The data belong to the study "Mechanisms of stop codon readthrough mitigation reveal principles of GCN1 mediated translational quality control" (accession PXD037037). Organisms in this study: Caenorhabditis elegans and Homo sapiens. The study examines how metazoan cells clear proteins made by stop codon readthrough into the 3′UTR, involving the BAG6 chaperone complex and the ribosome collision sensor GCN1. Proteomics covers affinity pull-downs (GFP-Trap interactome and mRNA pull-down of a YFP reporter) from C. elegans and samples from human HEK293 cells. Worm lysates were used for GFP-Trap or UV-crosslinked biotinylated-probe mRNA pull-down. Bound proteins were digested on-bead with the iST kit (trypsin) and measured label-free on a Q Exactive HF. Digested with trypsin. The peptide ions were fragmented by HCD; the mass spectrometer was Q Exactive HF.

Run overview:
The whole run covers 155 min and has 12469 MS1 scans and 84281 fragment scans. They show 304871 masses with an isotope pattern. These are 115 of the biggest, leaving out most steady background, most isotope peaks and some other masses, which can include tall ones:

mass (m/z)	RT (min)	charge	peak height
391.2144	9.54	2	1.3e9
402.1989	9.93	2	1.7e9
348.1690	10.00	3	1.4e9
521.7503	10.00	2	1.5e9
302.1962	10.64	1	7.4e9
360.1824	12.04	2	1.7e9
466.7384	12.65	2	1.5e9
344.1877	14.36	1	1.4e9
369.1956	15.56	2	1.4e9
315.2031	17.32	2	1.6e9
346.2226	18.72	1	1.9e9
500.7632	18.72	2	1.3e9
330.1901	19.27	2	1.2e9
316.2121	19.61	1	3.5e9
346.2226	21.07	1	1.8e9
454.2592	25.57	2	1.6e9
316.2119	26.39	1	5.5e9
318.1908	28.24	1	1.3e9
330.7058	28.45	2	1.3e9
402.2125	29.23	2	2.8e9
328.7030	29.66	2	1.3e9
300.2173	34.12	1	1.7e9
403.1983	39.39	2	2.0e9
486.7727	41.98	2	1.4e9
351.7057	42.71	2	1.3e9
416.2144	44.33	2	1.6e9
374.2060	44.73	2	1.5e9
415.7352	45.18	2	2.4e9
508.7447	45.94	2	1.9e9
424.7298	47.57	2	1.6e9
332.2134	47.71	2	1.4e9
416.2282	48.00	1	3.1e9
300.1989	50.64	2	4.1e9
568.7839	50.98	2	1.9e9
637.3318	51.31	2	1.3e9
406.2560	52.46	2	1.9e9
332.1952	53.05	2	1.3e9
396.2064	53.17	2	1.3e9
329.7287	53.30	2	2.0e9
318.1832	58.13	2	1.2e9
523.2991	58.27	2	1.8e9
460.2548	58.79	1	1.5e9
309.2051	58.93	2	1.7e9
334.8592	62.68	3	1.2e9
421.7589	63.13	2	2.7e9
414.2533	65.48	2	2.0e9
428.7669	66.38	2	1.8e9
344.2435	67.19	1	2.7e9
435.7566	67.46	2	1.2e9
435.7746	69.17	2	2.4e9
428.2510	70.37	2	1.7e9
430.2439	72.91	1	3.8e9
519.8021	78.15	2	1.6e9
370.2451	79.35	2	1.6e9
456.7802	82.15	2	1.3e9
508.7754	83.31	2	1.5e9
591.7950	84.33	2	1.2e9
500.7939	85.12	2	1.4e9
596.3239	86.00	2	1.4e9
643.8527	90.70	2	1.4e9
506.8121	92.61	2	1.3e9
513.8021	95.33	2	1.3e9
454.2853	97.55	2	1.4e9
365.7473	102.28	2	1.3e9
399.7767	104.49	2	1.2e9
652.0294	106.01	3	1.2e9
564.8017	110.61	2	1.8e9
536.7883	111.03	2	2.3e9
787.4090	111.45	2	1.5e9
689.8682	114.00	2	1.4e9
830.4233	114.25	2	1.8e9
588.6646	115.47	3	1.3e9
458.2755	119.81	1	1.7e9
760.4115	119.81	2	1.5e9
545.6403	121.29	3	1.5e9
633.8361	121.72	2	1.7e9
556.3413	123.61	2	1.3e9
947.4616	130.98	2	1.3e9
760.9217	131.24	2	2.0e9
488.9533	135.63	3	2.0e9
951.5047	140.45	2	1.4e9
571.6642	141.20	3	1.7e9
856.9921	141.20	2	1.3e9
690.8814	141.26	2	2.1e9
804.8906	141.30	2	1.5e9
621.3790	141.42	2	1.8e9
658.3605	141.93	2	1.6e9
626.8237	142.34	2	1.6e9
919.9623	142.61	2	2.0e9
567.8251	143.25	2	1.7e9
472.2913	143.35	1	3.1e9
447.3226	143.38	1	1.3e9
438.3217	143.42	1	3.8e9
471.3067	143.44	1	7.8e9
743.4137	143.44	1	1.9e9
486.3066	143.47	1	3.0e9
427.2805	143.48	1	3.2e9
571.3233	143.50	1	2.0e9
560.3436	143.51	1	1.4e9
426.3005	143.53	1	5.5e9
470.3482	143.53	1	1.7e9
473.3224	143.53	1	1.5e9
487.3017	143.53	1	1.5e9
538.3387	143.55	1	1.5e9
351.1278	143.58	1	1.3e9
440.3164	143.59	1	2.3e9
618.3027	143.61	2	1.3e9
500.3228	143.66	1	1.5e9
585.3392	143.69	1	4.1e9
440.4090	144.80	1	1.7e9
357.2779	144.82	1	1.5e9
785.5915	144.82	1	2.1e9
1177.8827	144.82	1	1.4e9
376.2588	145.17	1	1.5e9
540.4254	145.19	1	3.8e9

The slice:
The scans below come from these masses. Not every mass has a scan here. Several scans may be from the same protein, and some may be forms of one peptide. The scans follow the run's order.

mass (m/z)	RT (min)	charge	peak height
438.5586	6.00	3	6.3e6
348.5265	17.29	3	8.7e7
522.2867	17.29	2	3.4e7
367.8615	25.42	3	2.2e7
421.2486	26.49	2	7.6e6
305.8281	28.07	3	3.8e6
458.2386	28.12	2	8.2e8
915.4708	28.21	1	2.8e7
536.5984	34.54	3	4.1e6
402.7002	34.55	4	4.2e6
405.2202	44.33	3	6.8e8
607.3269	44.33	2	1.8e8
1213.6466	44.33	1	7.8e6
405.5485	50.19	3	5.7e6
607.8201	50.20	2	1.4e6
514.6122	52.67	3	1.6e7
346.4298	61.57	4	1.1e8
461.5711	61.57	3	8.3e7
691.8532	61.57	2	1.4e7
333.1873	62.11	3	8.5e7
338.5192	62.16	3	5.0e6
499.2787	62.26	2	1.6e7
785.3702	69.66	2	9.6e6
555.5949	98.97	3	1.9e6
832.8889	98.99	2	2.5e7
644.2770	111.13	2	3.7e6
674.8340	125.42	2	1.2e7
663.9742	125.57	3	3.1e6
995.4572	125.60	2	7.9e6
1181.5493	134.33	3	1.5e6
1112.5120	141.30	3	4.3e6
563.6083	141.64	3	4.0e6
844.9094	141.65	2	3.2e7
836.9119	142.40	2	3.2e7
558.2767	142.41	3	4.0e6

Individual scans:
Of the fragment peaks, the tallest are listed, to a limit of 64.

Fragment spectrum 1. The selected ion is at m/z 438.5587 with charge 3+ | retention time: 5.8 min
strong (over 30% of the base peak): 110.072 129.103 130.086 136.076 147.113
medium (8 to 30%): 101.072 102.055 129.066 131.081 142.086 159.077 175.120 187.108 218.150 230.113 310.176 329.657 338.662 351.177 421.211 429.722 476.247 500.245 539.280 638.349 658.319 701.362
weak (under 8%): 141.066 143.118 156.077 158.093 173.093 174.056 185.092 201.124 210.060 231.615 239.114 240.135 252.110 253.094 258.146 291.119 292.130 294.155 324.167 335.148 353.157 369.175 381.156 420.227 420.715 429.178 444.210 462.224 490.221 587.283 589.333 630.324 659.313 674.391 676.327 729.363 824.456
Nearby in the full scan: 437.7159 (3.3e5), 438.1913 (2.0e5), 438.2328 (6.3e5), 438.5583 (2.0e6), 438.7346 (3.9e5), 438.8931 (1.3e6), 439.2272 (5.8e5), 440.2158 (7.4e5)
Ions assigned:
101.072: Imm-Q
110.072: Imm-H
129.103: y(1)-H2O
130.086: y(1)-NH3
136.076: Imm-Y
147.113: y(1)
201.124: int(VT)
230.113: int(TQ)
239.114: b(2)
252.110: int(NH)
292.130: int(QY)
310.176: y(2)
324.167: int(HK(cm))
329.657: b(5)-H2O^2
335.148: b(3)-H2O
338.662: b(5)^2
353.157: b(3)
420.227: y(3)-H2O
421.211: y(3)-NH3
462.224: a(4)
490.221: b(4)
539.280: y(4)
638.349: y(5)
824.456: y(6)
Matches:
1) HTNHK(cm)VTQYK (confidence 0.75)
Protein: Large ribosomal subunit protein eL42 (rpl-36A, P48166), if the peptide is right

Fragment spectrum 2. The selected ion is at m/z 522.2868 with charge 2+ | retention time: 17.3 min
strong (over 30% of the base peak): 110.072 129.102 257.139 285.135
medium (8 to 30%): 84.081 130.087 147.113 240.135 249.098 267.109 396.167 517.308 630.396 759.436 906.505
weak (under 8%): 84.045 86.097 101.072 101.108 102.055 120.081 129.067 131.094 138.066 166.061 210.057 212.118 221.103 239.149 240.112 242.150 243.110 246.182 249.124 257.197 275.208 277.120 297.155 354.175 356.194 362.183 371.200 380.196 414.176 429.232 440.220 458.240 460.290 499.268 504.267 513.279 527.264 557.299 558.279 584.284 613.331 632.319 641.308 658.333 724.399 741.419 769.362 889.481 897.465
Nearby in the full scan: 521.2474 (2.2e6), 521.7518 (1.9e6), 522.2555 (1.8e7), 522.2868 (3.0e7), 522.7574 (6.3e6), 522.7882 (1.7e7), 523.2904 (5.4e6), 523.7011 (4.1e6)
Ions assigned:
84.045: Imm-E-H2O
84.081: Imm-K-NH3
86.097: Imm-L/I
101.072: Imm-Q
101.108: Imm-K
102.055: Imm-E
110.072: Imm-H
120.081: Imm-F
129.102: y(1)-H2O
130.087: y(1)-NH3
147.113: y(1)
243.110: int(GGQ)
249.124: int(FE-CO)
257.139: a(2)
257.197: y(2)-H2O
275.208: y(2)
277.120: int(FE)
285.135: b(2)
356.194: int(LGGQ)
396.167: b(3)-H2O
414.176: b(3)
440.220: b(8)-H2O^2
460.290: y(4)
499.268: a(4)
513.279: precursor-H2O^2
517.308: y(5)
527.264: b(4)
584.284: b(5)
630.396: y(6)
641.308: b(6)
741.419: y(7)-H2O
759.436: y(7)
769.362: b(7)
889.481: y(8)-NH3
897.465: b(8)
906.505: y(8)
Matches:
1) HFELGGQKK (confidence 0.99)
Protein: Large ribosomal subunit protein eL42 (rpl-36A, P48166)

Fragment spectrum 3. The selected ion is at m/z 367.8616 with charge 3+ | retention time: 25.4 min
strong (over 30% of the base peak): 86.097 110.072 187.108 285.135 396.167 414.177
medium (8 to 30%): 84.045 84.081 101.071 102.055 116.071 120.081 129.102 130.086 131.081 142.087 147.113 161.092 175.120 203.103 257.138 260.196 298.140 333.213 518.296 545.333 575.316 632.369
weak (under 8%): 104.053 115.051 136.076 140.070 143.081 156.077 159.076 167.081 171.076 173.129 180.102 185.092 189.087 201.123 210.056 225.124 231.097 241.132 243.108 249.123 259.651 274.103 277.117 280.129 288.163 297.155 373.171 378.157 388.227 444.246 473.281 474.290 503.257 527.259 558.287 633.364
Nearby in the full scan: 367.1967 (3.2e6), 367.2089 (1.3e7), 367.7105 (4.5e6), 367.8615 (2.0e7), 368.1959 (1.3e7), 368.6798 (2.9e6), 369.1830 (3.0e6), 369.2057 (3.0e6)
Against scan 2, this peptide measures about 58.00 Da heavier. The peaks in common include scan 2's b(2), b(3), b(4) and y(1). Shifted by that mass: that scan's y(2) to 333.213, y(4) to 518.296, y(5) to 575.316.
Ions assigned:
84.045: Imm-E-H2O
84.081: Imm-K-NH3
86.097: Imm-L/I
101.071: Imm-Q
102.055: Imm-E
110.072: Imm-H
115.051: int(GG)
120.081: Imm-F
129.102: y(1)-H2O
130.086: y(1)-NH3
147.113: y(1)
243.108: int(GGQ)
249.123: int(FE-CO)
257.138: a(2)
259.651: y(4)^2
277.117: int(FE)
285.135: b(2)
288.163: y(5)^2
333.213: y(2)
396.167: b(3)-H2O
414.177: b(3)
444.246: y(3)-NH3
518.296: y(4)
527.259: b(4)
558.287: y(5)-NH3
575.316: y(5)
Matches:
1) HFELGGQK(cm)K (confidence 0.75)
Protein: Large ribosomal subunit protein eL42 (rpl-36A, P48166), if the peptide is right

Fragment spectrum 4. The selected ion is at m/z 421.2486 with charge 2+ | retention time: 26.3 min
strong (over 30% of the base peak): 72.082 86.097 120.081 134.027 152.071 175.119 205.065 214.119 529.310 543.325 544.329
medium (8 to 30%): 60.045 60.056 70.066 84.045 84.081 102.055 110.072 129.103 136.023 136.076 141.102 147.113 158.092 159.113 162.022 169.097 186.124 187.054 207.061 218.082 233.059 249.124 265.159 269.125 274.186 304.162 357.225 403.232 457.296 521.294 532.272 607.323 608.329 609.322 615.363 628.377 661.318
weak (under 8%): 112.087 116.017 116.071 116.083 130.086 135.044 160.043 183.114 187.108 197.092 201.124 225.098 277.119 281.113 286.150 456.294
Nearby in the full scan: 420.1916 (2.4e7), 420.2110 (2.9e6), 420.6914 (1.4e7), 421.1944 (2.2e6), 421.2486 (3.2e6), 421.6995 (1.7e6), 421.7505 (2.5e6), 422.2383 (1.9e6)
Ions assigned: none made
Matches: unassigned

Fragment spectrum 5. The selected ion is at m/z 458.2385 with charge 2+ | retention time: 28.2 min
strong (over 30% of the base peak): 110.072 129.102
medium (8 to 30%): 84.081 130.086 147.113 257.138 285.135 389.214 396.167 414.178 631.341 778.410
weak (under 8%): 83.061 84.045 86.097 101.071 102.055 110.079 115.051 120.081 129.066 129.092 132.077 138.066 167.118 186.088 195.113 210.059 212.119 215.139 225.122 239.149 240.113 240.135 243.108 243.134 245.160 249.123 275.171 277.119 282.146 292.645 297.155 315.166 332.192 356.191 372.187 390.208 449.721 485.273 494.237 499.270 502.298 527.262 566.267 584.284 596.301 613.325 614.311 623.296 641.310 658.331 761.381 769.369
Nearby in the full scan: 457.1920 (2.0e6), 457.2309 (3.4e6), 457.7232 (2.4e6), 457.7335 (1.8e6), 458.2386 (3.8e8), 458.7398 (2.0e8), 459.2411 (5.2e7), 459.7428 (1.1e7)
Against scan 2, the neutral mass is about 128.10 Da lighter. The peaks in common include scan 2's b(2), b(3), b(4), b(5), b(6), b(7) and y(1). Shifted by that mass: scan 2's y(4) to 332.192 (y(3) here), y(5) to 389.214 (y(4) here), y(6) to 502.298 (y(5) here), y(7) to 631.341 (y(6) here), y(8) to 778.410 (y(7) here).
Ions assigned:
84.045: Imm-E-H2O
84.081: Imm-K-NH3
86.097: Imm-L/I
101.071: Imm-Q
102.055: Imm-E
110.072: Imm-H
115.051: int(GG)
120.081: Imm-F
129.102: y(1)-H2O
130.086: y(1)-NH3
147.113: y(1)
186.088: int(GQ)
195.113: y(4)^2
215.139: int(EL-CO)
225.122: int(EL-H2O)
243.108: int(GGQ)
243.134: int(EL)
249.123: int(FE-CO)
257.138: a(2)
275.171: y(2)
277.119: int(FE)
285.135: b(2)
292.645: b(5)^2
315.166: y(3)-NH3
332.192: y(3)
356.191: int(LGGQ)
372.187: y(4)-NH3
389.214: y(4)
396.167: b(3)-H2O
414.178: b(3)
449.721: precursor-NH3^2
485.273: y(5)-NH3
499.270: a(4)
502.298: y(5)
527.262: b(4)
566.267: b(5)-H2O
584.284: b(5)
613.325: y(6)-H2O
614.311: y(6)-NH3
623.296: b(6)-H2O
631.341: y(6)
641.310: b(6)
761.381: y(7)-NH3
769.369: b(7)
778.410: y(7)
Matches:
1) HFELGGQK (confidence 0.99)
Protein: Large ribosomal subunit protein eL42 (rpl-36A, P48166)

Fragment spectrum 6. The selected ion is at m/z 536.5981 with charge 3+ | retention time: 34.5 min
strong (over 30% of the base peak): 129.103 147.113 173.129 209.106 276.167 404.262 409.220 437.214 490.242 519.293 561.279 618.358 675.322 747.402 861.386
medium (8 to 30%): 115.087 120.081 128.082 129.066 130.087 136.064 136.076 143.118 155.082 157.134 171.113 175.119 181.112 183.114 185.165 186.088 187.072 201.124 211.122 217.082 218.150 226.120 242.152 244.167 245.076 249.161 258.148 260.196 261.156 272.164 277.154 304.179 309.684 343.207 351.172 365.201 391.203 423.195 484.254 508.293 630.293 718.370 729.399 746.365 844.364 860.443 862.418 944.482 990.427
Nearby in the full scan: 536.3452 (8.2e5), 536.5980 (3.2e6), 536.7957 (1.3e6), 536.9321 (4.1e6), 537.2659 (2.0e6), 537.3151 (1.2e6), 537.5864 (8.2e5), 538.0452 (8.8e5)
Ions assigned:
120.081: Imm-F
129.103: y(1)-H2O
130.087: y(1)-NH3
147.113: y(1)
186.088: int(AN)
187.072: int(DA)
211.122: b(2)-NH3
217.082: int(DT)
245.076: int(DE)
304.179: int(RF)
309.684: y(5)^2
365.201: y(6)-H2O^2
404.262: y(3)
490.242: b(4)
519.293: y(4)
561.279: b(5)
618.358: y(5)
675.322: b(6)
718.370: a(7)
746.365: b(7)
747.402: y(6)
844.364: b(8)-NH3
861.386: b(8)
990.427: b(9)
Matches:
1) ARFDANADEVDTRK (confidence 0.99)
Protein: NADH dehydrogenase [ubiquinone] 1 beta subcomplex subunit 9 (C16A3.5, Q18036)

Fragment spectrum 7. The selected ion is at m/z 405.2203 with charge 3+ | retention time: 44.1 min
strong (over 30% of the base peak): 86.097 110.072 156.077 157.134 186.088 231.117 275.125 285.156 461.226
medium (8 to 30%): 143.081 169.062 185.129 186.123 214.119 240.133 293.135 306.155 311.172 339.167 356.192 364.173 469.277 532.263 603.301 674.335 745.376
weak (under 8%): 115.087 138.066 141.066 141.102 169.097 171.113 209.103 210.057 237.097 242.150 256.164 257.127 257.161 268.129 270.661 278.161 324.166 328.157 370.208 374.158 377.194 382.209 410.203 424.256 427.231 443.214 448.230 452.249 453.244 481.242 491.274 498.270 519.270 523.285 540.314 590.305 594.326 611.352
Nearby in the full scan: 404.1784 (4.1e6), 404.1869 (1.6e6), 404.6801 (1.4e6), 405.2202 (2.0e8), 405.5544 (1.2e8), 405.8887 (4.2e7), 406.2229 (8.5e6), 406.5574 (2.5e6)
Ions assigned:
86.097: Imm-L/I
110.072: Imm-H
115.087: int(AA-CO)
138.066: y(1)-H2O
141.102: int(AP-CO)
143.081: int(AA)
156.077: y(1)
157.134: a(2)
169.097: int(AP)
171.113: int(VA)
185.129: b(2)
186.088: int(AN)
186.123: int(NV-CO)
209.103: int(AH)
214.119: int(NV)
231.117: y(4)^2
240.133: int(AAP)
242.150: int(VAA)
256.164: b(3)
275.125: y(2)-H2O
285.156: int(ANV)
293.135: y(2)
306.155: int(PAH)
311.172: int(AAAP)
356.192: int(ANVA)
364.173: y(3)
370.208: b(4)
377.194: int(APAH)
443.214: y(4)-H2O
452.249: b(5)-NH3
461.226: y(4)
469.277: b(5)
523.285: b(6)-NH3
532.263: y(5)
540.314: b(6)
594.326: b(7)-NH3
603.301: y(6)
611.352: b(7)
674.335: y(7)
745.376: y(8)
Matches:
1) AIANVAAAAPAHH (confidence 0.99)
Protein: ATP synthase subunit e, mitochondrial (CELE_F44E5.1, Q9XU97)

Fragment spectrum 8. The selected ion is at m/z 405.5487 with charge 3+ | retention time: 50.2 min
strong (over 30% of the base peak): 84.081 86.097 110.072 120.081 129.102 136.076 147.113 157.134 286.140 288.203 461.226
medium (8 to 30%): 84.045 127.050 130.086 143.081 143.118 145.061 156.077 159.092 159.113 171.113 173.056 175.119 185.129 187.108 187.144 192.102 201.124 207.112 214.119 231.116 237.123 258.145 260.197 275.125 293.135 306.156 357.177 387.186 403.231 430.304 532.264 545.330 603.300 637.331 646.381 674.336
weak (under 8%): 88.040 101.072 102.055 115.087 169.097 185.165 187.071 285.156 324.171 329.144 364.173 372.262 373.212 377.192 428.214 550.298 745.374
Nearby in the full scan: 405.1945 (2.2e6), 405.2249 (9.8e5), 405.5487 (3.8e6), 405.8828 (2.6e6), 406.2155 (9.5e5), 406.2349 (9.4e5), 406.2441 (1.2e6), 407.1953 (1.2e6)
Compared with scan 7, the neutral mass is about 0.99 Da heavier. The peaks in common include scan 7's y(2), y(3), y(4), y(4)^2, y(5), y(6), y(7) and y(8).
Ions assigned:
86.097: Imm-L/I
110.072: Imm-H
156.077: y(1)
157.134: a(2)
185.129: b(2)
214.119: int(AAA)
231.116: y(4)^2
275.125: y(2)-H2O
285.156: int(AAAA)
286.140: int(AN(deam)V)
293.135: y(2)
306.156: int(PAH)
357.177: int(AN(deam)VA)
364.173: y(3)
377.192: int(APAH)
461.226: y(4)
532.264: y(5)
603.300: y(6)
674.336: y(7)
745.374: y(8)
Matches:
1) AIAN(deam)VAAAAPAHH (confidence 0.95)
Protein: ATP synthase subunit e, mitochondrial (CELE_F44E5.1, Q9XU97)

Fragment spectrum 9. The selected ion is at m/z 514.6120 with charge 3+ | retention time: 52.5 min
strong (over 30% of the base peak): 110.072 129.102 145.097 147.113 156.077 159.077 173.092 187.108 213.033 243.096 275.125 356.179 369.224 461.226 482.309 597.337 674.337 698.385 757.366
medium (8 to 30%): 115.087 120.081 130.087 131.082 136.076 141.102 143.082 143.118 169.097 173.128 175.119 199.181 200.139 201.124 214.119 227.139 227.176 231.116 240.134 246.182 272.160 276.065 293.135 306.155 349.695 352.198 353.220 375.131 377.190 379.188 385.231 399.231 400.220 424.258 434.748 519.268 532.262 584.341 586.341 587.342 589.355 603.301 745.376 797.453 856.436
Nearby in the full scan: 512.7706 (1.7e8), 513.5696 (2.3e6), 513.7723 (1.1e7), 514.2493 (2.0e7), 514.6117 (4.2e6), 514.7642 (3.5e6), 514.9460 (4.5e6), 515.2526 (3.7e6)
Relative to scan 7, this peptide measures about 328.18 Da heavier. Recurring here: scan 7's y(1), y(2), y(4), y(4)^2, y(5), y(6), y(7) and y(8). Shifted by that mass: that scan's b(3) to 584.341 (b(6) here), b(4) to 698.385 (b(7) here), b(5) to 797.453 (b(8) here).
Ions assigned:
110.072: Imm-H
115.087: a(2)
143.082: b(2)
156.077: y(1)
214.119: int(AAA)
231.116: y(4)^2
240.134: int(AAP)
275.125: y(2)-H2O
293.135: y(2)
306.155: int(PAH)
349.695: b(7)^2
399.231: b(8)^2
400.220: b(4)
434.748: b(9)^2
461.226: y(4)
532.262: y(5)
584.341: b(6)
603.301: y(6)
674.337: y(7)
698.385: b(7)
745.376: y(8)
797.453: b(8)
Matches:
1) AAK(cm)AIANVAAAAPAHH (confidence 0.75)
Protein: ATP synthase subunit e, mitochondrial (CELE_F44E5.1, Q9XU97), if the peptide is right

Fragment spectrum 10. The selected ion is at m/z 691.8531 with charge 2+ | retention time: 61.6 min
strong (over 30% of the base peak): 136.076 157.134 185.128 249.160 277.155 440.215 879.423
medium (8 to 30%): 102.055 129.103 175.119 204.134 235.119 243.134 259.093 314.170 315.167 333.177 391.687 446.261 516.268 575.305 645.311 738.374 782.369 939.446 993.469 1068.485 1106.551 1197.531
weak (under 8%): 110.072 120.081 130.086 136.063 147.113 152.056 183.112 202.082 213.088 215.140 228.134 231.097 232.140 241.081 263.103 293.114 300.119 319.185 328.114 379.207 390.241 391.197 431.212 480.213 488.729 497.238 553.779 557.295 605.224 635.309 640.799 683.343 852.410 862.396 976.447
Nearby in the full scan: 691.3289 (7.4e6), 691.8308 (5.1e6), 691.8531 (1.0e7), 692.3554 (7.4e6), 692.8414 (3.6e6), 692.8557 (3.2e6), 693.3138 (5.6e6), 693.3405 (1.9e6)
Ions assigned:
102.055: Imm-E
110.072: Imm-H
120.081: Imm-F
136.076: Imm-Y
175.119: y(1)
228.134: int(LN)
232.140: y(2)
235.119: int(PH)
249.160: a(2)
277.155: b(2)
379.207: y(3)
390.241: b(3)
391.197: int(YLN)
391.687: y(6)^2
431.212: y(7)-H2O^2
440.215: y(7)^2
488.729: y(8)-NH3^2
497.238: y(8)^2
516.268: y(4)
553.779: y(9)^2
635.309: y(10)^2
645.311: y(5)
683.343: precursor-NH3^2
782.369: y(6)
862.396: y(7)-NH3
879.423: y(7)
976.447: y(8)-NH3
993.469: y(8)
1106.551: y(9)
Matches:
1) LYLNPHEHFGR (confidence 0.99)
Protein: ATP synthase subunit e, mitochondrial (CELE_F44E5.1, Q9XU97)
Apparently also in the isolation window: ALEESNYELEGK (2+, m/z 691.33): y(1) 147.113, b(2) 185.128, y(2) 204.134, b(3) 314.170, y(3) 333.177, y(4) 446.261, y(5) 575.305, y(7) 852.410, y(8) 939.446, y(9) 1068.485, y(10) 1197.531

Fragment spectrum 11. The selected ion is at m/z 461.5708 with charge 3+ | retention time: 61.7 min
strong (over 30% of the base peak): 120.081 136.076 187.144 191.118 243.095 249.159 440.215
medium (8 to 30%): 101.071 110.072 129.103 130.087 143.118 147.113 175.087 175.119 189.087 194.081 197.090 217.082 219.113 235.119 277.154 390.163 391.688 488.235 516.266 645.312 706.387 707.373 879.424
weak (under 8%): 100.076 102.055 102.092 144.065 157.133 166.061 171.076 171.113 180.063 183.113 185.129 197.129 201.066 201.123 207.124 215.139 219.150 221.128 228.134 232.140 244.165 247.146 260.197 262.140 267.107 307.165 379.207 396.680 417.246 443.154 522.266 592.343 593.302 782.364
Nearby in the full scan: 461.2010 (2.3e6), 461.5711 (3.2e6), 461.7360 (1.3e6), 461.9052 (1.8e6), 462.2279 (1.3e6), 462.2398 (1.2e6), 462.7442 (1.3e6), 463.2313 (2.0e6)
Same neutral mass as scan 10, at another charge and at about the same time. Shared peaks include scan 10's y(2), y(3), y(4), y(5), y(6), y(6)^2, y(7) and y(7)^2.
Ions assigned:
102.055: Imm-E
110.072: Imm-H
120.081: Imm-F
136.076: Imm-Y
175.119: y(1)
232.140: y(2)
249.159: a(2)
277.154: b(2)
379.207: y(3)
391.688: y(6)^2
440.215: y(7)^2
488.235: y(8)-H2O^2
516.266: y(4)
645.312: y(5)
782.364: y(6)
879.424: y(7)
Matches:
1) LYLNPHEHFGR (confidence 0.99)
Protein: ATP synthase subunit e, mitochondrial (CELE_F44E5.1, Q9XU97)

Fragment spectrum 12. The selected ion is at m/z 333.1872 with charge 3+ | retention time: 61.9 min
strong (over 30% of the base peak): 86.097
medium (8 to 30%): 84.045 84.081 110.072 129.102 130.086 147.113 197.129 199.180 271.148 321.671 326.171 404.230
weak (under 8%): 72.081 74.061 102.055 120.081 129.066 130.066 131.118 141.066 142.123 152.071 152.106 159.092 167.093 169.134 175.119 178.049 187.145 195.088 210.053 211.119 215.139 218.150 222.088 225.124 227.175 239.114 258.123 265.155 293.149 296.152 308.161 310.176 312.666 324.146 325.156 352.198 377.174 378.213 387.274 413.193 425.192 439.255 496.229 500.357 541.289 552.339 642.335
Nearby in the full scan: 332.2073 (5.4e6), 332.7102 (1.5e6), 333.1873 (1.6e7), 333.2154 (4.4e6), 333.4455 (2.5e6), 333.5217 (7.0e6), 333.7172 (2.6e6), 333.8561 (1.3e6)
Ions assigned:
74.061: y(1)^2
84.045: Imm-E-H2O
84.081: Imm-K-NH3
86.097: Imm-L/I
102.055: a(1)
110.072: Imm-H
129.102: y(1)-H2O
130.086: y(1)-NH3
147.113: y(1)
159.092: Imm-W
199.180: int(LL-CO)
211.119: int(TH-CO)
215.139: a(2)
218.150: y(2)
225.124: b(2)-H2O
227.175: int(LL)
239.114: int(TH)
258.123: int(WA)
271.148: y(4)^2
296.152: int(HW-CO)
312.666: y(5)-H2O^2
321.671: y(5)^2
324.146: int(HW)
352.198: int(LTH)
378.213: y(6)^2
404.230: y(3)
425.192: int(THW)
439.255: b(4)-H2O
496.229: int(THWA)
541.289: y(4)
642.335: y(5)
Matches:
1) ELLTHWAK (confidence 0.99)
Protein: NADH dehydrogenase [ubiquinone] 1 beta subcomplex subunit 9 (C16A3.5, Q18036)

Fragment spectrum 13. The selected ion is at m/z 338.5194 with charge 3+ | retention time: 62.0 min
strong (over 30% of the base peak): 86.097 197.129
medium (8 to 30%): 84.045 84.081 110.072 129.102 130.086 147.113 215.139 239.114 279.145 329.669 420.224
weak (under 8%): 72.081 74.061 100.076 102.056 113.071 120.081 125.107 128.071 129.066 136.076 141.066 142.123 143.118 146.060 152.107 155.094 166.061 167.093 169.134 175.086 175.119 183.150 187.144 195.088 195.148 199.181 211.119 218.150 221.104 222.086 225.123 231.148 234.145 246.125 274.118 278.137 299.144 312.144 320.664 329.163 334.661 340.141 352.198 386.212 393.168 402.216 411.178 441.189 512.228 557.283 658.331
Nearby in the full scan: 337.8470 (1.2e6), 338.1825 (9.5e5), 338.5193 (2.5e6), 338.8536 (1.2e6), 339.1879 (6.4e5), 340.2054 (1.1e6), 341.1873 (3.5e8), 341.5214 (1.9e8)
Relative to scan 12, this peptide measures about 16.00 Da heavier. Shared peaks include that scan's y(1), y(1)^2 and y(2). Shifted by that mass, divided by the ion's charge: that scan's y(3) to 420.224, y(4) to 557.283, y(4)^2 to 279.145, y(5) to 658.331, y(5)^2 to 329.669.
Ions assigned:
74.061: y(1)^2
84.045: Imm-E-H2O
84.081: Imm-K-NH3
86.097: Imm-L/I
102.056: a(1)
110.072: Imm-H
129.102: y(1)-H2O
130.086: y(1)-NH3
147.113: y(1)
211.119: int(TH-CO)
215.139: a(2)
218.150: y(2)
221.104: int(TH-H2O)
225.123: b(2)-H2O
239.114: int(TH)
246.125: int(W(ox)A-CO)
274.118: int(W(ox)A)
279.145: y(4)^2
312.144: int(HW(ox)-CO)
320.664: y(5)-H2O^2
329.669: y(5)^2
340.141: int(HW(ox))
352.198: int(LTH)
386.212: y(6)^2
402.216: y(3)-H2O
411.178: int(HW(ox)A)
420.224: y(3)
441.189: int(THW(ox))
512.228: int(THW(ox)A)
557.283: y(4)
658.331: y(5)
Matches:
1) ELLTHW(ox)AK (confidence 0.75)
Protein: NADH dehydrogenase [ubiquinone] 1 beta subcomplex subunit 9 (C16A3.5, Q18036), if the peptide is right

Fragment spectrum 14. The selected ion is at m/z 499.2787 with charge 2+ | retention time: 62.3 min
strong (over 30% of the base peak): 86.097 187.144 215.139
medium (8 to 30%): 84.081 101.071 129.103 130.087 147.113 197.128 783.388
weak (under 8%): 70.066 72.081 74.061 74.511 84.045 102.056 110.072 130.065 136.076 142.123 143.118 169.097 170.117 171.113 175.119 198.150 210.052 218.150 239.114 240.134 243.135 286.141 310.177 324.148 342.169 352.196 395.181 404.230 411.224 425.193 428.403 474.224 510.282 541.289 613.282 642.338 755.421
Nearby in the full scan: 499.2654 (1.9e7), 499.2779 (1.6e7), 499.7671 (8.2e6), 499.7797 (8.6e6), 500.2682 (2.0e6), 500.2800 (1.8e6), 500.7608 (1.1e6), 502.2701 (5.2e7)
Same neutral mass as scan 12, at another charge and at about the same time. Recurring here: that scan's y(1), y(2), y(3), y(4) and y(5).
Ions assigned:
74.061: Imm-T
84.045: Imm-E-H2O
84.081: Imm-K-NH3
86.097: Imm-L/I
102.056: a(1)
110.072: Imm-H
129.103: y(1)-H2O
130.087: y(1)-NH3
147.113: y(1)
215.139: a(2)
218.150: y(2)
243.135: b(2)
352.196: int(LTH)
395.181: int(HWA)
404.230: y(3)
425.193: int(THW)
541.289: y(4)
642.338: y(5)
755.421: y(6)
Matches:
1) ELLTHWAK (confidence 0.99)
Protein: NADH dehydrogenase [ubiquinone] 1 beta subcomplex subunit 9 (C16A3.5, Q18036)

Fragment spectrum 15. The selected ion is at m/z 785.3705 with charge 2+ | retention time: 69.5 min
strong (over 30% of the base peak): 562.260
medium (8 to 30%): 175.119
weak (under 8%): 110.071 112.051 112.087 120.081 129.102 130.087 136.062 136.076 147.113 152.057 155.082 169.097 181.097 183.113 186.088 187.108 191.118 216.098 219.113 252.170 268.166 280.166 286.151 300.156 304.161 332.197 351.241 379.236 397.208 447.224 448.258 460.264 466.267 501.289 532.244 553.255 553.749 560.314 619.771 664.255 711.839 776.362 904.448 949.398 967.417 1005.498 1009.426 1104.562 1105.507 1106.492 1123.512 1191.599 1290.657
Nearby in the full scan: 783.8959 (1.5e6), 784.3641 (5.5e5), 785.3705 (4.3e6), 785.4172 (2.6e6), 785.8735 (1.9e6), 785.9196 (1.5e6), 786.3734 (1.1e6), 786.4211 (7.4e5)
Ions assigned:
112.087: Imm-R-NH3
120.081: Imm-F
136.076: Imm-Y
155.082: int(PG)
175.119: y(1)
191.118: a(2)
219.113: b(2)
286.151: y(2)-H2O
300.156: int(ALD)
304.161: y(2)
332.197: b(3)
397.208: int(ALDP)
447.224: b(4)
460.264: y(3)
553.255: y(10)-H2O^2
553.749: y(10)-NH3^2
562.260: y(10)^2
619.771: y(11)^2
711.839: y(13)^2
776.362: precursor-H2O^2
1009.426: y(9)-NH3
1105.507: y(10)-H2O
1106.492: y(10)-NH3
1123.512: y(10)
Matches:
1) FALDPGGSSYDRER (confidence 0.99)
Protein: NADH dehydrogenase [ubiquinone] 1 beta subcomplex subunit 9 (C16A3.5, Q18036)

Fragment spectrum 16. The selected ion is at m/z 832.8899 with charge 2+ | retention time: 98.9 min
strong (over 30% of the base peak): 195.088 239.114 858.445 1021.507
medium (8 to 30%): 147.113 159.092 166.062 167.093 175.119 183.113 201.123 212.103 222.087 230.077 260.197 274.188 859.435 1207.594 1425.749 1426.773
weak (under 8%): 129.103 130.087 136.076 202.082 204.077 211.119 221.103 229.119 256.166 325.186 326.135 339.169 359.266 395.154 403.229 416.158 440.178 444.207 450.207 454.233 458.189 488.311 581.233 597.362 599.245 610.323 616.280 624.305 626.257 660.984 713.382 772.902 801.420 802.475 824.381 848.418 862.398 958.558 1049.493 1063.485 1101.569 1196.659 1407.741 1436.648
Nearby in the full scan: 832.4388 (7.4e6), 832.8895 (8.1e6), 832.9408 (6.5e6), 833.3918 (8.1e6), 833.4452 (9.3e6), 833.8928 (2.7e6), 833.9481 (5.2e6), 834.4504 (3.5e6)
Ions assigned:
136.076: Imm-Y
159.092: Imm-W
175.119: y(1)
201.123: a(2)
229.119: b(2)
274.188: y(2)
326.135: b(3)-H2O
403.229: y(3)
416.158: int(DNW)
440.178: b(4)-H2O
458.189: b(4)
626.257: b(5)-H2O
801.420: y(7)
824.381: precursor-NH3^2
858.445: y(8)
1021.507: y(9)
1207.594: y(10)
1436.648: y(12)
Matches:
1) EVDNWYGGNNLEVR (confidence 0.99)
Protein: NADH dehydrogenase [ubiquinone] 1 beta subcomplex subunit 9 (C16A3.5, Q18036)

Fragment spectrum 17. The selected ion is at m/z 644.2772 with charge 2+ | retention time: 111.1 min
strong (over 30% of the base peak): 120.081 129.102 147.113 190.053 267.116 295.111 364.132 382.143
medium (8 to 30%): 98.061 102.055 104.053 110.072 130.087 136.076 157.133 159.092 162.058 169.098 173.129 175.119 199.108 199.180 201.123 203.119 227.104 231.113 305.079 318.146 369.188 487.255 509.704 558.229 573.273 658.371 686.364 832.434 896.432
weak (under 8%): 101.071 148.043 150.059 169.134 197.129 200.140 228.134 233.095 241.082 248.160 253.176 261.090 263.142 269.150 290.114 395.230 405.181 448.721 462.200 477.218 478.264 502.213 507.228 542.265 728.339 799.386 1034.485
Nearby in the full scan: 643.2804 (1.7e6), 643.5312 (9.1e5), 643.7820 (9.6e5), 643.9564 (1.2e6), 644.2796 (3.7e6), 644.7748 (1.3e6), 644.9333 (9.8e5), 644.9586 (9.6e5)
Ions assigned:
104.053: Imm-M
120.081: Imm-F
129.102: y(1)-H2O
130.087: y(1)-NH3
147.113: y(1)
159.092: Imm-W
162.058: a(1)
190.053: b(1)
241.082: b(2)-CH4SO
248.160: y(2)
305.079: b(2)
395.230: y(3)
448.721: y(7)^2
478.264: y(4)-CH4SO
502.213: int(PAWM(ox))
542.265: y(4)
728.339: y(5)
799.386: y(6)
832.434: y(7)-CH4SO
896.432: y(7)
Matches:
1) (ac)-M(ox)DSPAWM(ox)FTK (confidence 0.99)
Protein: NADH dehydrogenase [ubiquinone] 1 beta subcomplex subunit 9 (C16A3.5, Q18036)

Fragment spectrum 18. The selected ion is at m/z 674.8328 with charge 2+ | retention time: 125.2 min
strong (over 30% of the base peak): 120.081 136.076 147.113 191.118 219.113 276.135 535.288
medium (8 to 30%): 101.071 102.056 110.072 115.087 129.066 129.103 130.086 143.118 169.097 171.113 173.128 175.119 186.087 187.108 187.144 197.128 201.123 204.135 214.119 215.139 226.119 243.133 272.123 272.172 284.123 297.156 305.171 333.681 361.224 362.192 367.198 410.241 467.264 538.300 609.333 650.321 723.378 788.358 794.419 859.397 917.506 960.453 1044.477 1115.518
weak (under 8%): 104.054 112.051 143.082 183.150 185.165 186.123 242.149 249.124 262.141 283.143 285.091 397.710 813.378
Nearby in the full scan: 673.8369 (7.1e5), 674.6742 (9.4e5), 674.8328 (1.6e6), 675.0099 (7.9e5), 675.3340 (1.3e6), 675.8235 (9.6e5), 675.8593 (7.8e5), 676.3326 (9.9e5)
Ions assigned:
101.071: int(AG-CO)
120.081: Imm-F
129.066: int(AG)
129.103: y(1)-H2O
130.086: y(1)-NH3
136.076: Imm-Y
143.118: int(GI-CO)
147.113: y(1)
169.097: int(PA)
171.113: int(GI)
186.123: y(2)-H2O
187.108: y(2)-NH3
191.118: a(2)
204.135: y(2)
219.113: b(2)
242.149: int(AGI)
276.135: b(3)
284.123: int(DPA)
367.198: y(3)
535.288: y(5)
650.321: y(6)
813.378: y(7)
960.453: y(8)
Matches:
1) FAGIFYDPAYGK (confidence 0.99)
Protein: 39S ribosomal protein L33, mitochondrial (CELE_R186.8, Q7YTL0)

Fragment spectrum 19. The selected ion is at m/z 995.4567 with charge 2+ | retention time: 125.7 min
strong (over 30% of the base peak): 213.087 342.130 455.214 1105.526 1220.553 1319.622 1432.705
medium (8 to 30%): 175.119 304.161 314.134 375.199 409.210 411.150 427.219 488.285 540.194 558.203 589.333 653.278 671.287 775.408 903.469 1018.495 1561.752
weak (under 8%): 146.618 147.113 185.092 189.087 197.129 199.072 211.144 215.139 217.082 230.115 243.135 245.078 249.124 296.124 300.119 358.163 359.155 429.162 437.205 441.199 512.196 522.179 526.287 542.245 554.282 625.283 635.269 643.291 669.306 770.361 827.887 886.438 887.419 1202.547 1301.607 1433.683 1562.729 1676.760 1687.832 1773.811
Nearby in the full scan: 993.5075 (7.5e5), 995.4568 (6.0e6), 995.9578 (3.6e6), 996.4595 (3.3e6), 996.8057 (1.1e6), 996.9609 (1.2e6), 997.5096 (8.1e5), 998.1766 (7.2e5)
Ions assigned:
175.119: y(1)
185.092: int(SP)
189.087: a(2)
197.129: int(TL-H2O)
199.072: b(2)-H2O
213.087: int(PD)
215.139: int(TL)
217.082: b(2)
243.135: int(EI)
245.078: int(DE)
296.124: b(3)-H2O
300.119: int(SPD)
304.161: y(2)
314.134: b(3)
342.130: int(PDE)
358.163: int(DEI)
375.199: y(3)
411.150: b(4)-H2O
429.162: b(4)
455.214: int(PDEI)
488.285: y(4)
540.194: b(5)-H2O
554.282: int(PDEIV)
558.203: b(5)
589.333: y(5)
643.291: a(6)
653.278: b(6)-H2O
669.306: int(PDEIVD)
671.287: b(6)
770.361: b(7)
775.408: y(6)
886.438: y(7)-NH3
887.419: y(15)^2
903.469: y(7)
1018.495: y(8)
1105.526: y(9)
1202.547: y(10)-H2O
1220.553: y(10)
1301.607: y(11)-H2O
1319.622: y(11)
1432.705: y(12)
1561.752: y(13)
1676.760: y(14)
1773.811: y(15)
Matches:
1) ESPDEIVDSDQWTLAER (confidence 0.99)
Protein: NADH dehydrogenase [ubiquinone] 1 beta subcomplex subunit 9 (C16A3.5, Q18036)

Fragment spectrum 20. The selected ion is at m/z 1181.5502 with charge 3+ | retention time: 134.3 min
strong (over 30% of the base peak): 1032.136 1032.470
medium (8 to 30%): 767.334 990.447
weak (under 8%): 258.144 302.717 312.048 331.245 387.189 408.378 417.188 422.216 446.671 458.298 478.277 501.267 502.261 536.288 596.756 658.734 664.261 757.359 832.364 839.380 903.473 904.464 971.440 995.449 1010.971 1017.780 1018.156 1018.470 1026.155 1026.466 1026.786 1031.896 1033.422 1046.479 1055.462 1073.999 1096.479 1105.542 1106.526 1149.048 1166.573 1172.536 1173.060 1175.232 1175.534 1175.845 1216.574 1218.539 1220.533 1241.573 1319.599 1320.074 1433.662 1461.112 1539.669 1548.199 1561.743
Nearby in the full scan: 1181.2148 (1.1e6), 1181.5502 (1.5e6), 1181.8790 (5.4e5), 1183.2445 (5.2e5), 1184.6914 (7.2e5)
Ions assigned:
832.364: b(15)-NH3^2
903.473: y(7)
990.447: b(18)^2
995.449: b(10)
1105.542: y(9)
1218.539: b(22)^2
1220.533: y(10)
1319.599: y(11)
1433.662: y(24)-NH3^2
1561.743: y(13)
Matches:
1) FALDPGGSSYDRERESPDEIVDSDQWTLAER with an M+2 precursor (confidence 0.60)
Protein: NADH dehydrogenase [ubiquinone] 1 beta subcomplex subunit 9 (C16A3.5, Q18036), if the peptide is right

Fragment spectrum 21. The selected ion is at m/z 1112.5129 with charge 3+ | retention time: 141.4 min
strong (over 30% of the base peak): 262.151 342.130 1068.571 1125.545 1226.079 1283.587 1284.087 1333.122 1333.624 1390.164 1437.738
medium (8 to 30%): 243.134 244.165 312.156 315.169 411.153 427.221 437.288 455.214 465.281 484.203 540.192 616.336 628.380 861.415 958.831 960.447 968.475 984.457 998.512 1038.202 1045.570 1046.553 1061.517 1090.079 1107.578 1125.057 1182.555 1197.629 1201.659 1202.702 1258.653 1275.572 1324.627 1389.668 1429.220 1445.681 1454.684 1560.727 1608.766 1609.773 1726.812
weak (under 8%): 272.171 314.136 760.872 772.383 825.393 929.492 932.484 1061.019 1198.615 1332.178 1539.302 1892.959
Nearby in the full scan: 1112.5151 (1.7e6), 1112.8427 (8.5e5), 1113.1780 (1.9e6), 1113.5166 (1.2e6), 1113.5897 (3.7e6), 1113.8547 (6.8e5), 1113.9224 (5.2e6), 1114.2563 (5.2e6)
Ions assigned:
314.136: b(3)
342.130: int(PDE)
411.153: b(4)-H2O
455.214: int(PDEI)
540.192: b(5)-H2O
760.872: y(11)^2
825.393: y(12)^2
1061.019: y(16)^2
1061.517: y(16)^2+i
1125.057: y(17)^2
1182.555: y(18)^2
1226.079: y(19)^2
1283.587: y(20)^2
1284.087: y(20)^2+i
1333.122: y(21)^2
1333.624: y(21)^2+i
1389.668: y(22)^2
1390.164: y(22)^2+i
1445.681: y(23)-NH3^2
Matches:
1) ESPDEIVDSDQWTLAEREQFPYYFNTR (confidence 0.90)
Protein: NADH dehydrogenase [ubiquinone] 1 beta subcomplex subunit 9 (C16A3.5, Q18036)

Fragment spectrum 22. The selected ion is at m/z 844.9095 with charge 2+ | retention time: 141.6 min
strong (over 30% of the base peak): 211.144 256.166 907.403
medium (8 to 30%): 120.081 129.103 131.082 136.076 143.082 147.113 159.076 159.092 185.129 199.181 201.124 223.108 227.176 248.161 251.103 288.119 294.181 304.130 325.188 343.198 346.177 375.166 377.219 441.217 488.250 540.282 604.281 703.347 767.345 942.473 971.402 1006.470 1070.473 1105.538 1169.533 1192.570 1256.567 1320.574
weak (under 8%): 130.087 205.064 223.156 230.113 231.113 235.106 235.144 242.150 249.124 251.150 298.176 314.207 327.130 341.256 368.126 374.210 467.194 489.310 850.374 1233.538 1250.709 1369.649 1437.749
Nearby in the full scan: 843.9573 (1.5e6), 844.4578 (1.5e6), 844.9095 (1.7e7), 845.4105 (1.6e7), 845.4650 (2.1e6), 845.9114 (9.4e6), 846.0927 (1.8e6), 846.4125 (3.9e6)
Ions assigned:
120.081: Imm-F
129.103: y(1)-H2O
130.087: y(1)-NH3
136.076: Imm-Y
143.082: b(2)
147.113: y(1)
256.166: b(3)
294.181: y(2)
314.207: int(LLS)
368.126: int(GM(ox)Y)
377.219: y(3)-CH4SO
441.217: y(3)
467.194: int(YVGM(ox))
540.282: y(4)-CH4SO
604.281: y(4)
703.347: y(5)-CH4SO
767.345: y(5)
907.403: y(7)-CH4SO
971.402: y(7)
1006.470: y(8)-CH4SO
1070.473: y(8)
1169.533: y(9)-CH4SO
1233.538: y(9)
1256.567: y(10)-CH4SO
1320.574: y(10)
1369.649: y(11)-CH4SO
Matches:
1) AALLSYVGM(ox)YYM(ox)FK (confidence 0.99)
Protein: ATP synthase subunit e, mitochondrial (CELE_F44E5.1, Q9XU97)

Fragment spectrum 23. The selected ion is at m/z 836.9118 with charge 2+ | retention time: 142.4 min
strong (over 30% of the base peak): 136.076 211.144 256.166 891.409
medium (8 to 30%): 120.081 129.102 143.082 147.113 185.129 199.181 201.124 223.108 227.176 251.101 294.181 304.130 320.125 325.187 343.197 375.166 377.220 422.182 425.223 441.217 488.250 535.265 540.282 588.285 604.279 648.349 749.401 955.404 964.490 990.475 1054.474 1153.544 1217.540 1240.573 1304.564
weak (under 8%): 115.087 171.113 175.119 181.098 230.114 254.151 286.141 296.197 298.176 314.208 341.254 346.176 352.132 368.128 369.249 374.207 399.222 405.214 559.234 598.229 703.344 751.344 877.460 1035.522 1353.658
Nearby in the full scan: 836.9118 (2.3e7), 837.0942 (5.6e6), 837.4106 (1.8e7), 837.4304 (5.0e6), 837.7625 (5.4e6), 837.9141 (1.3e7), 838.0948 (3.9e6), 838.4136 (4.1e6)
Relative to scan 22, the neutral mass is about 16.00 Da lighter. The peaks in common include that scan's b(2), b(3), y(1) and y(2). Moved by the same mass: that scan's y(3) to 425.223, y(4) to 588.285, y(5) to 751.344, y(7) to 955.404, y(8) to 1054.474.
Ions assigned:
115.087: a(2)
120.081: Imm-F
129.102: y(1)-H2O
136.076: Imm-Y
143.082: b(2)
147.113: y(1)
256.166: b(3)
294.181: y(2)
296.197: int(LLS-H2O)
304.130: int(VGM(ox))
314.208: int(LLS)
341.254: a(4)
368.128: int(GM(ox)Y)
369.249: b(4)
425.223: y(3)
588.285: y(4)
751.344: y(5)
891.409: y(7)-CH4SO
955.404: y(7)
990.475: y(8)-CH4SO
1054.474: y(8)
1153.544: y(9)-CH4SO
1217.540: y(9)
1240.573: y(10)-CH4SO
1304.564: y(10)
1353.658: y(11)-CH4SO
Matches:
1) AALLSYVGM(ox)YYMFK (confidence 0.95)
Protein: ATP synthase subunit e, mitochondrial (CELE_F44E5.1, Q9XU97)

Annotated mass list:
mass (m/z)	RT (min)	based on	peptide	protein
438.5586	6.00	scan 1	HTNHK(cm)VTQYK (uncertain)	rpl-36A, if the peptide is right
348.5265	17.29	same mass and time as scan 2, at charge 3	HFELGGQKK	rpl-36A
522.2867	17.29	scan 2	HFELGGQKK	rpl-36A
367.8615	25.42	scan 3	HFELGGQK(cm)K (uncertain)	rpl-36A, if the peptide is right
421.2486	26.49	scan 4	not assigned	-
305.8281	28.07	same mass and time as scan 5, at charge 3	HFELGGQK	rpl-36A
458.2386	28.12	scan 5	HFELGGQK	rpl-36A
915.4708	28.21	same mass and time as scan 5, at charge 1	HFELGGQK	rpl-36A
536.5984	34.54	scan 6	ARFDANADEVDTRK	C16A3.5
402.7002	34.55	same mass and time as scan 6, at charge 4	ARFDANADEVDTRK	C16A3.5
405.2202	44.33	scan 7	AIANVAAAAPAHH	ATP synthase subunit e, mitochondrial (Q9XU97)
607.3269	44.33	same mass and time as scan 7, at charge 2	AIANVAAAAPAHH	ATP synthase subunit e, mitochondrial (Q9XU97)
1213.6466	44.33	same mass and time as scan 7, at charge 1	AIANVAAAAPAHH	ATP synthase subunit e, mitochondrial (Q9XU97)
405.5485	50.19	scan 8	AIAN(deam)VAAAAPAHH	ATP synthase subunit e, mitochondrial (Q9XU97)
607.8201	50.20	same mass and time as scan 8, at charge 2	AIAN(deam)VAAAAPAHH	ATP synthase subunit e, mitochondrial (Q9XU97)
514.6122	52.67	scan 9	AAK(cm)AIANVAAAAPAHH (uncertain)	ATP synthase subunit e, mitochondrial (Q9XU97), if the peptide is right
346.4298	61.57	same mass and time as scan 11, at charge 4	LYLNPHEHFGR	ATP synthase subunit e, mitochondrial (Q9XU97)
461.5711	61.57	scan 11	LYLNPHEHFGR	ATP synthase subunit e, mitochondrial (Q9XU97)
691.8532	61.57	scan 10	LYLNPHEHFGR	ATP synthase subunit e, mitochondrial (Q9XU97)
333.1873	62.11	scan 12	ELLTHWAK	C16A3.5
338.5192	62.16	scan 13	ELLTHW(ox)AK (uncertain)	C16A3.5, if the peptide is right
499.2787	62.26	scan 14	ELLTHWAK	C16A3.5
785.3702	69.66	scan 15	FALDPGGSSYDRER	C16A3.5
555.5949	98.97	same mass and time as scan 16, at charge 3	EVDNWYGGNNLEVR	C16A3.5
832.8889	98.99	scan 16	EVDNWYGGNNLEVR	C16A3.5
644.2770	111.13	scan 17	(ac)-M(ox)DSPAWM(ox)FTK	C16A3.5
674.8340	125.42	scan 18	FAGIFYDPAYGK	39S ribosomal protein L33, mitochondrial (Q7YTL0)
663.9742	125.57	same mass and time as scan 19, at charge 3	ESPDEIVDSDQWTLAER	C16A3.5
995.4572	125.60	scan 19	ESPDEIVDSDQWTLAER	C16A3.5
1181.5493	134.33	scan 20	FALDPGGSSYDRERESPDEIVDSDQWTLAER with an M+2 precursor (uncertain)	C16A3.5, if the peptide is right
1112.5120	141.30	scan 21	ESPDEIVDSDQWTLAEREQFPYYFNTR	C16A3.5
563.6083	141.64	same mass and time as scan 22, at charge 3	AALLSYVGM(ox)YYM(ox)FK	ATP synthase subunit e, mitochondrial (Q9XU97)
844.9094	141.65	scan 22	AALLSYVGM(ox)YYM(ox)FK	ATP synthase subunit e, mitochondrial (Q9XU97)
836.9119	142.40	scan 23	AALLSYVGM(ox)YYMFK	ATP synthase subunit e, mitochondrial (Q9XU97)
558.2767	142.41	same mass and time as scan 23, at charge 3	AALLSYVGM(ox)YYMFK	ATP synthase subunit e, mitochondrial (Q9XU97)

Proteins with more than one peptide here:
- Scans 2 and 5: 2 peptides of Large ribosomal subunit protein eL42 (rpl-36A, P48166). These scans cover residues 89-97 of its 105 residues. Scans 1 and 3 may belong here too.
- Scans 6, 12, 14, 15, 16, 17, 19 and 21: 7 peptides of NADH dehydrogenase [ubiquinone] 1 beta subcomplex subunit 9 (C16A3.5, Q18036). These scans cover residues 1-10, 28-41, 49-62, 85-125 and 131-138 of its 163 residues. Scans 13 and 20 may belong here too.
- Scans 7, 8, 10, 11, 22 and 23: 3 peptides of ATP synthase subunit e, mitochondrial (CELE_F44E5.1, Q9XU97). These scans cover residues 18-28, 34-47 and 66-78 of its 78 residues. Scan 9 may belong here too.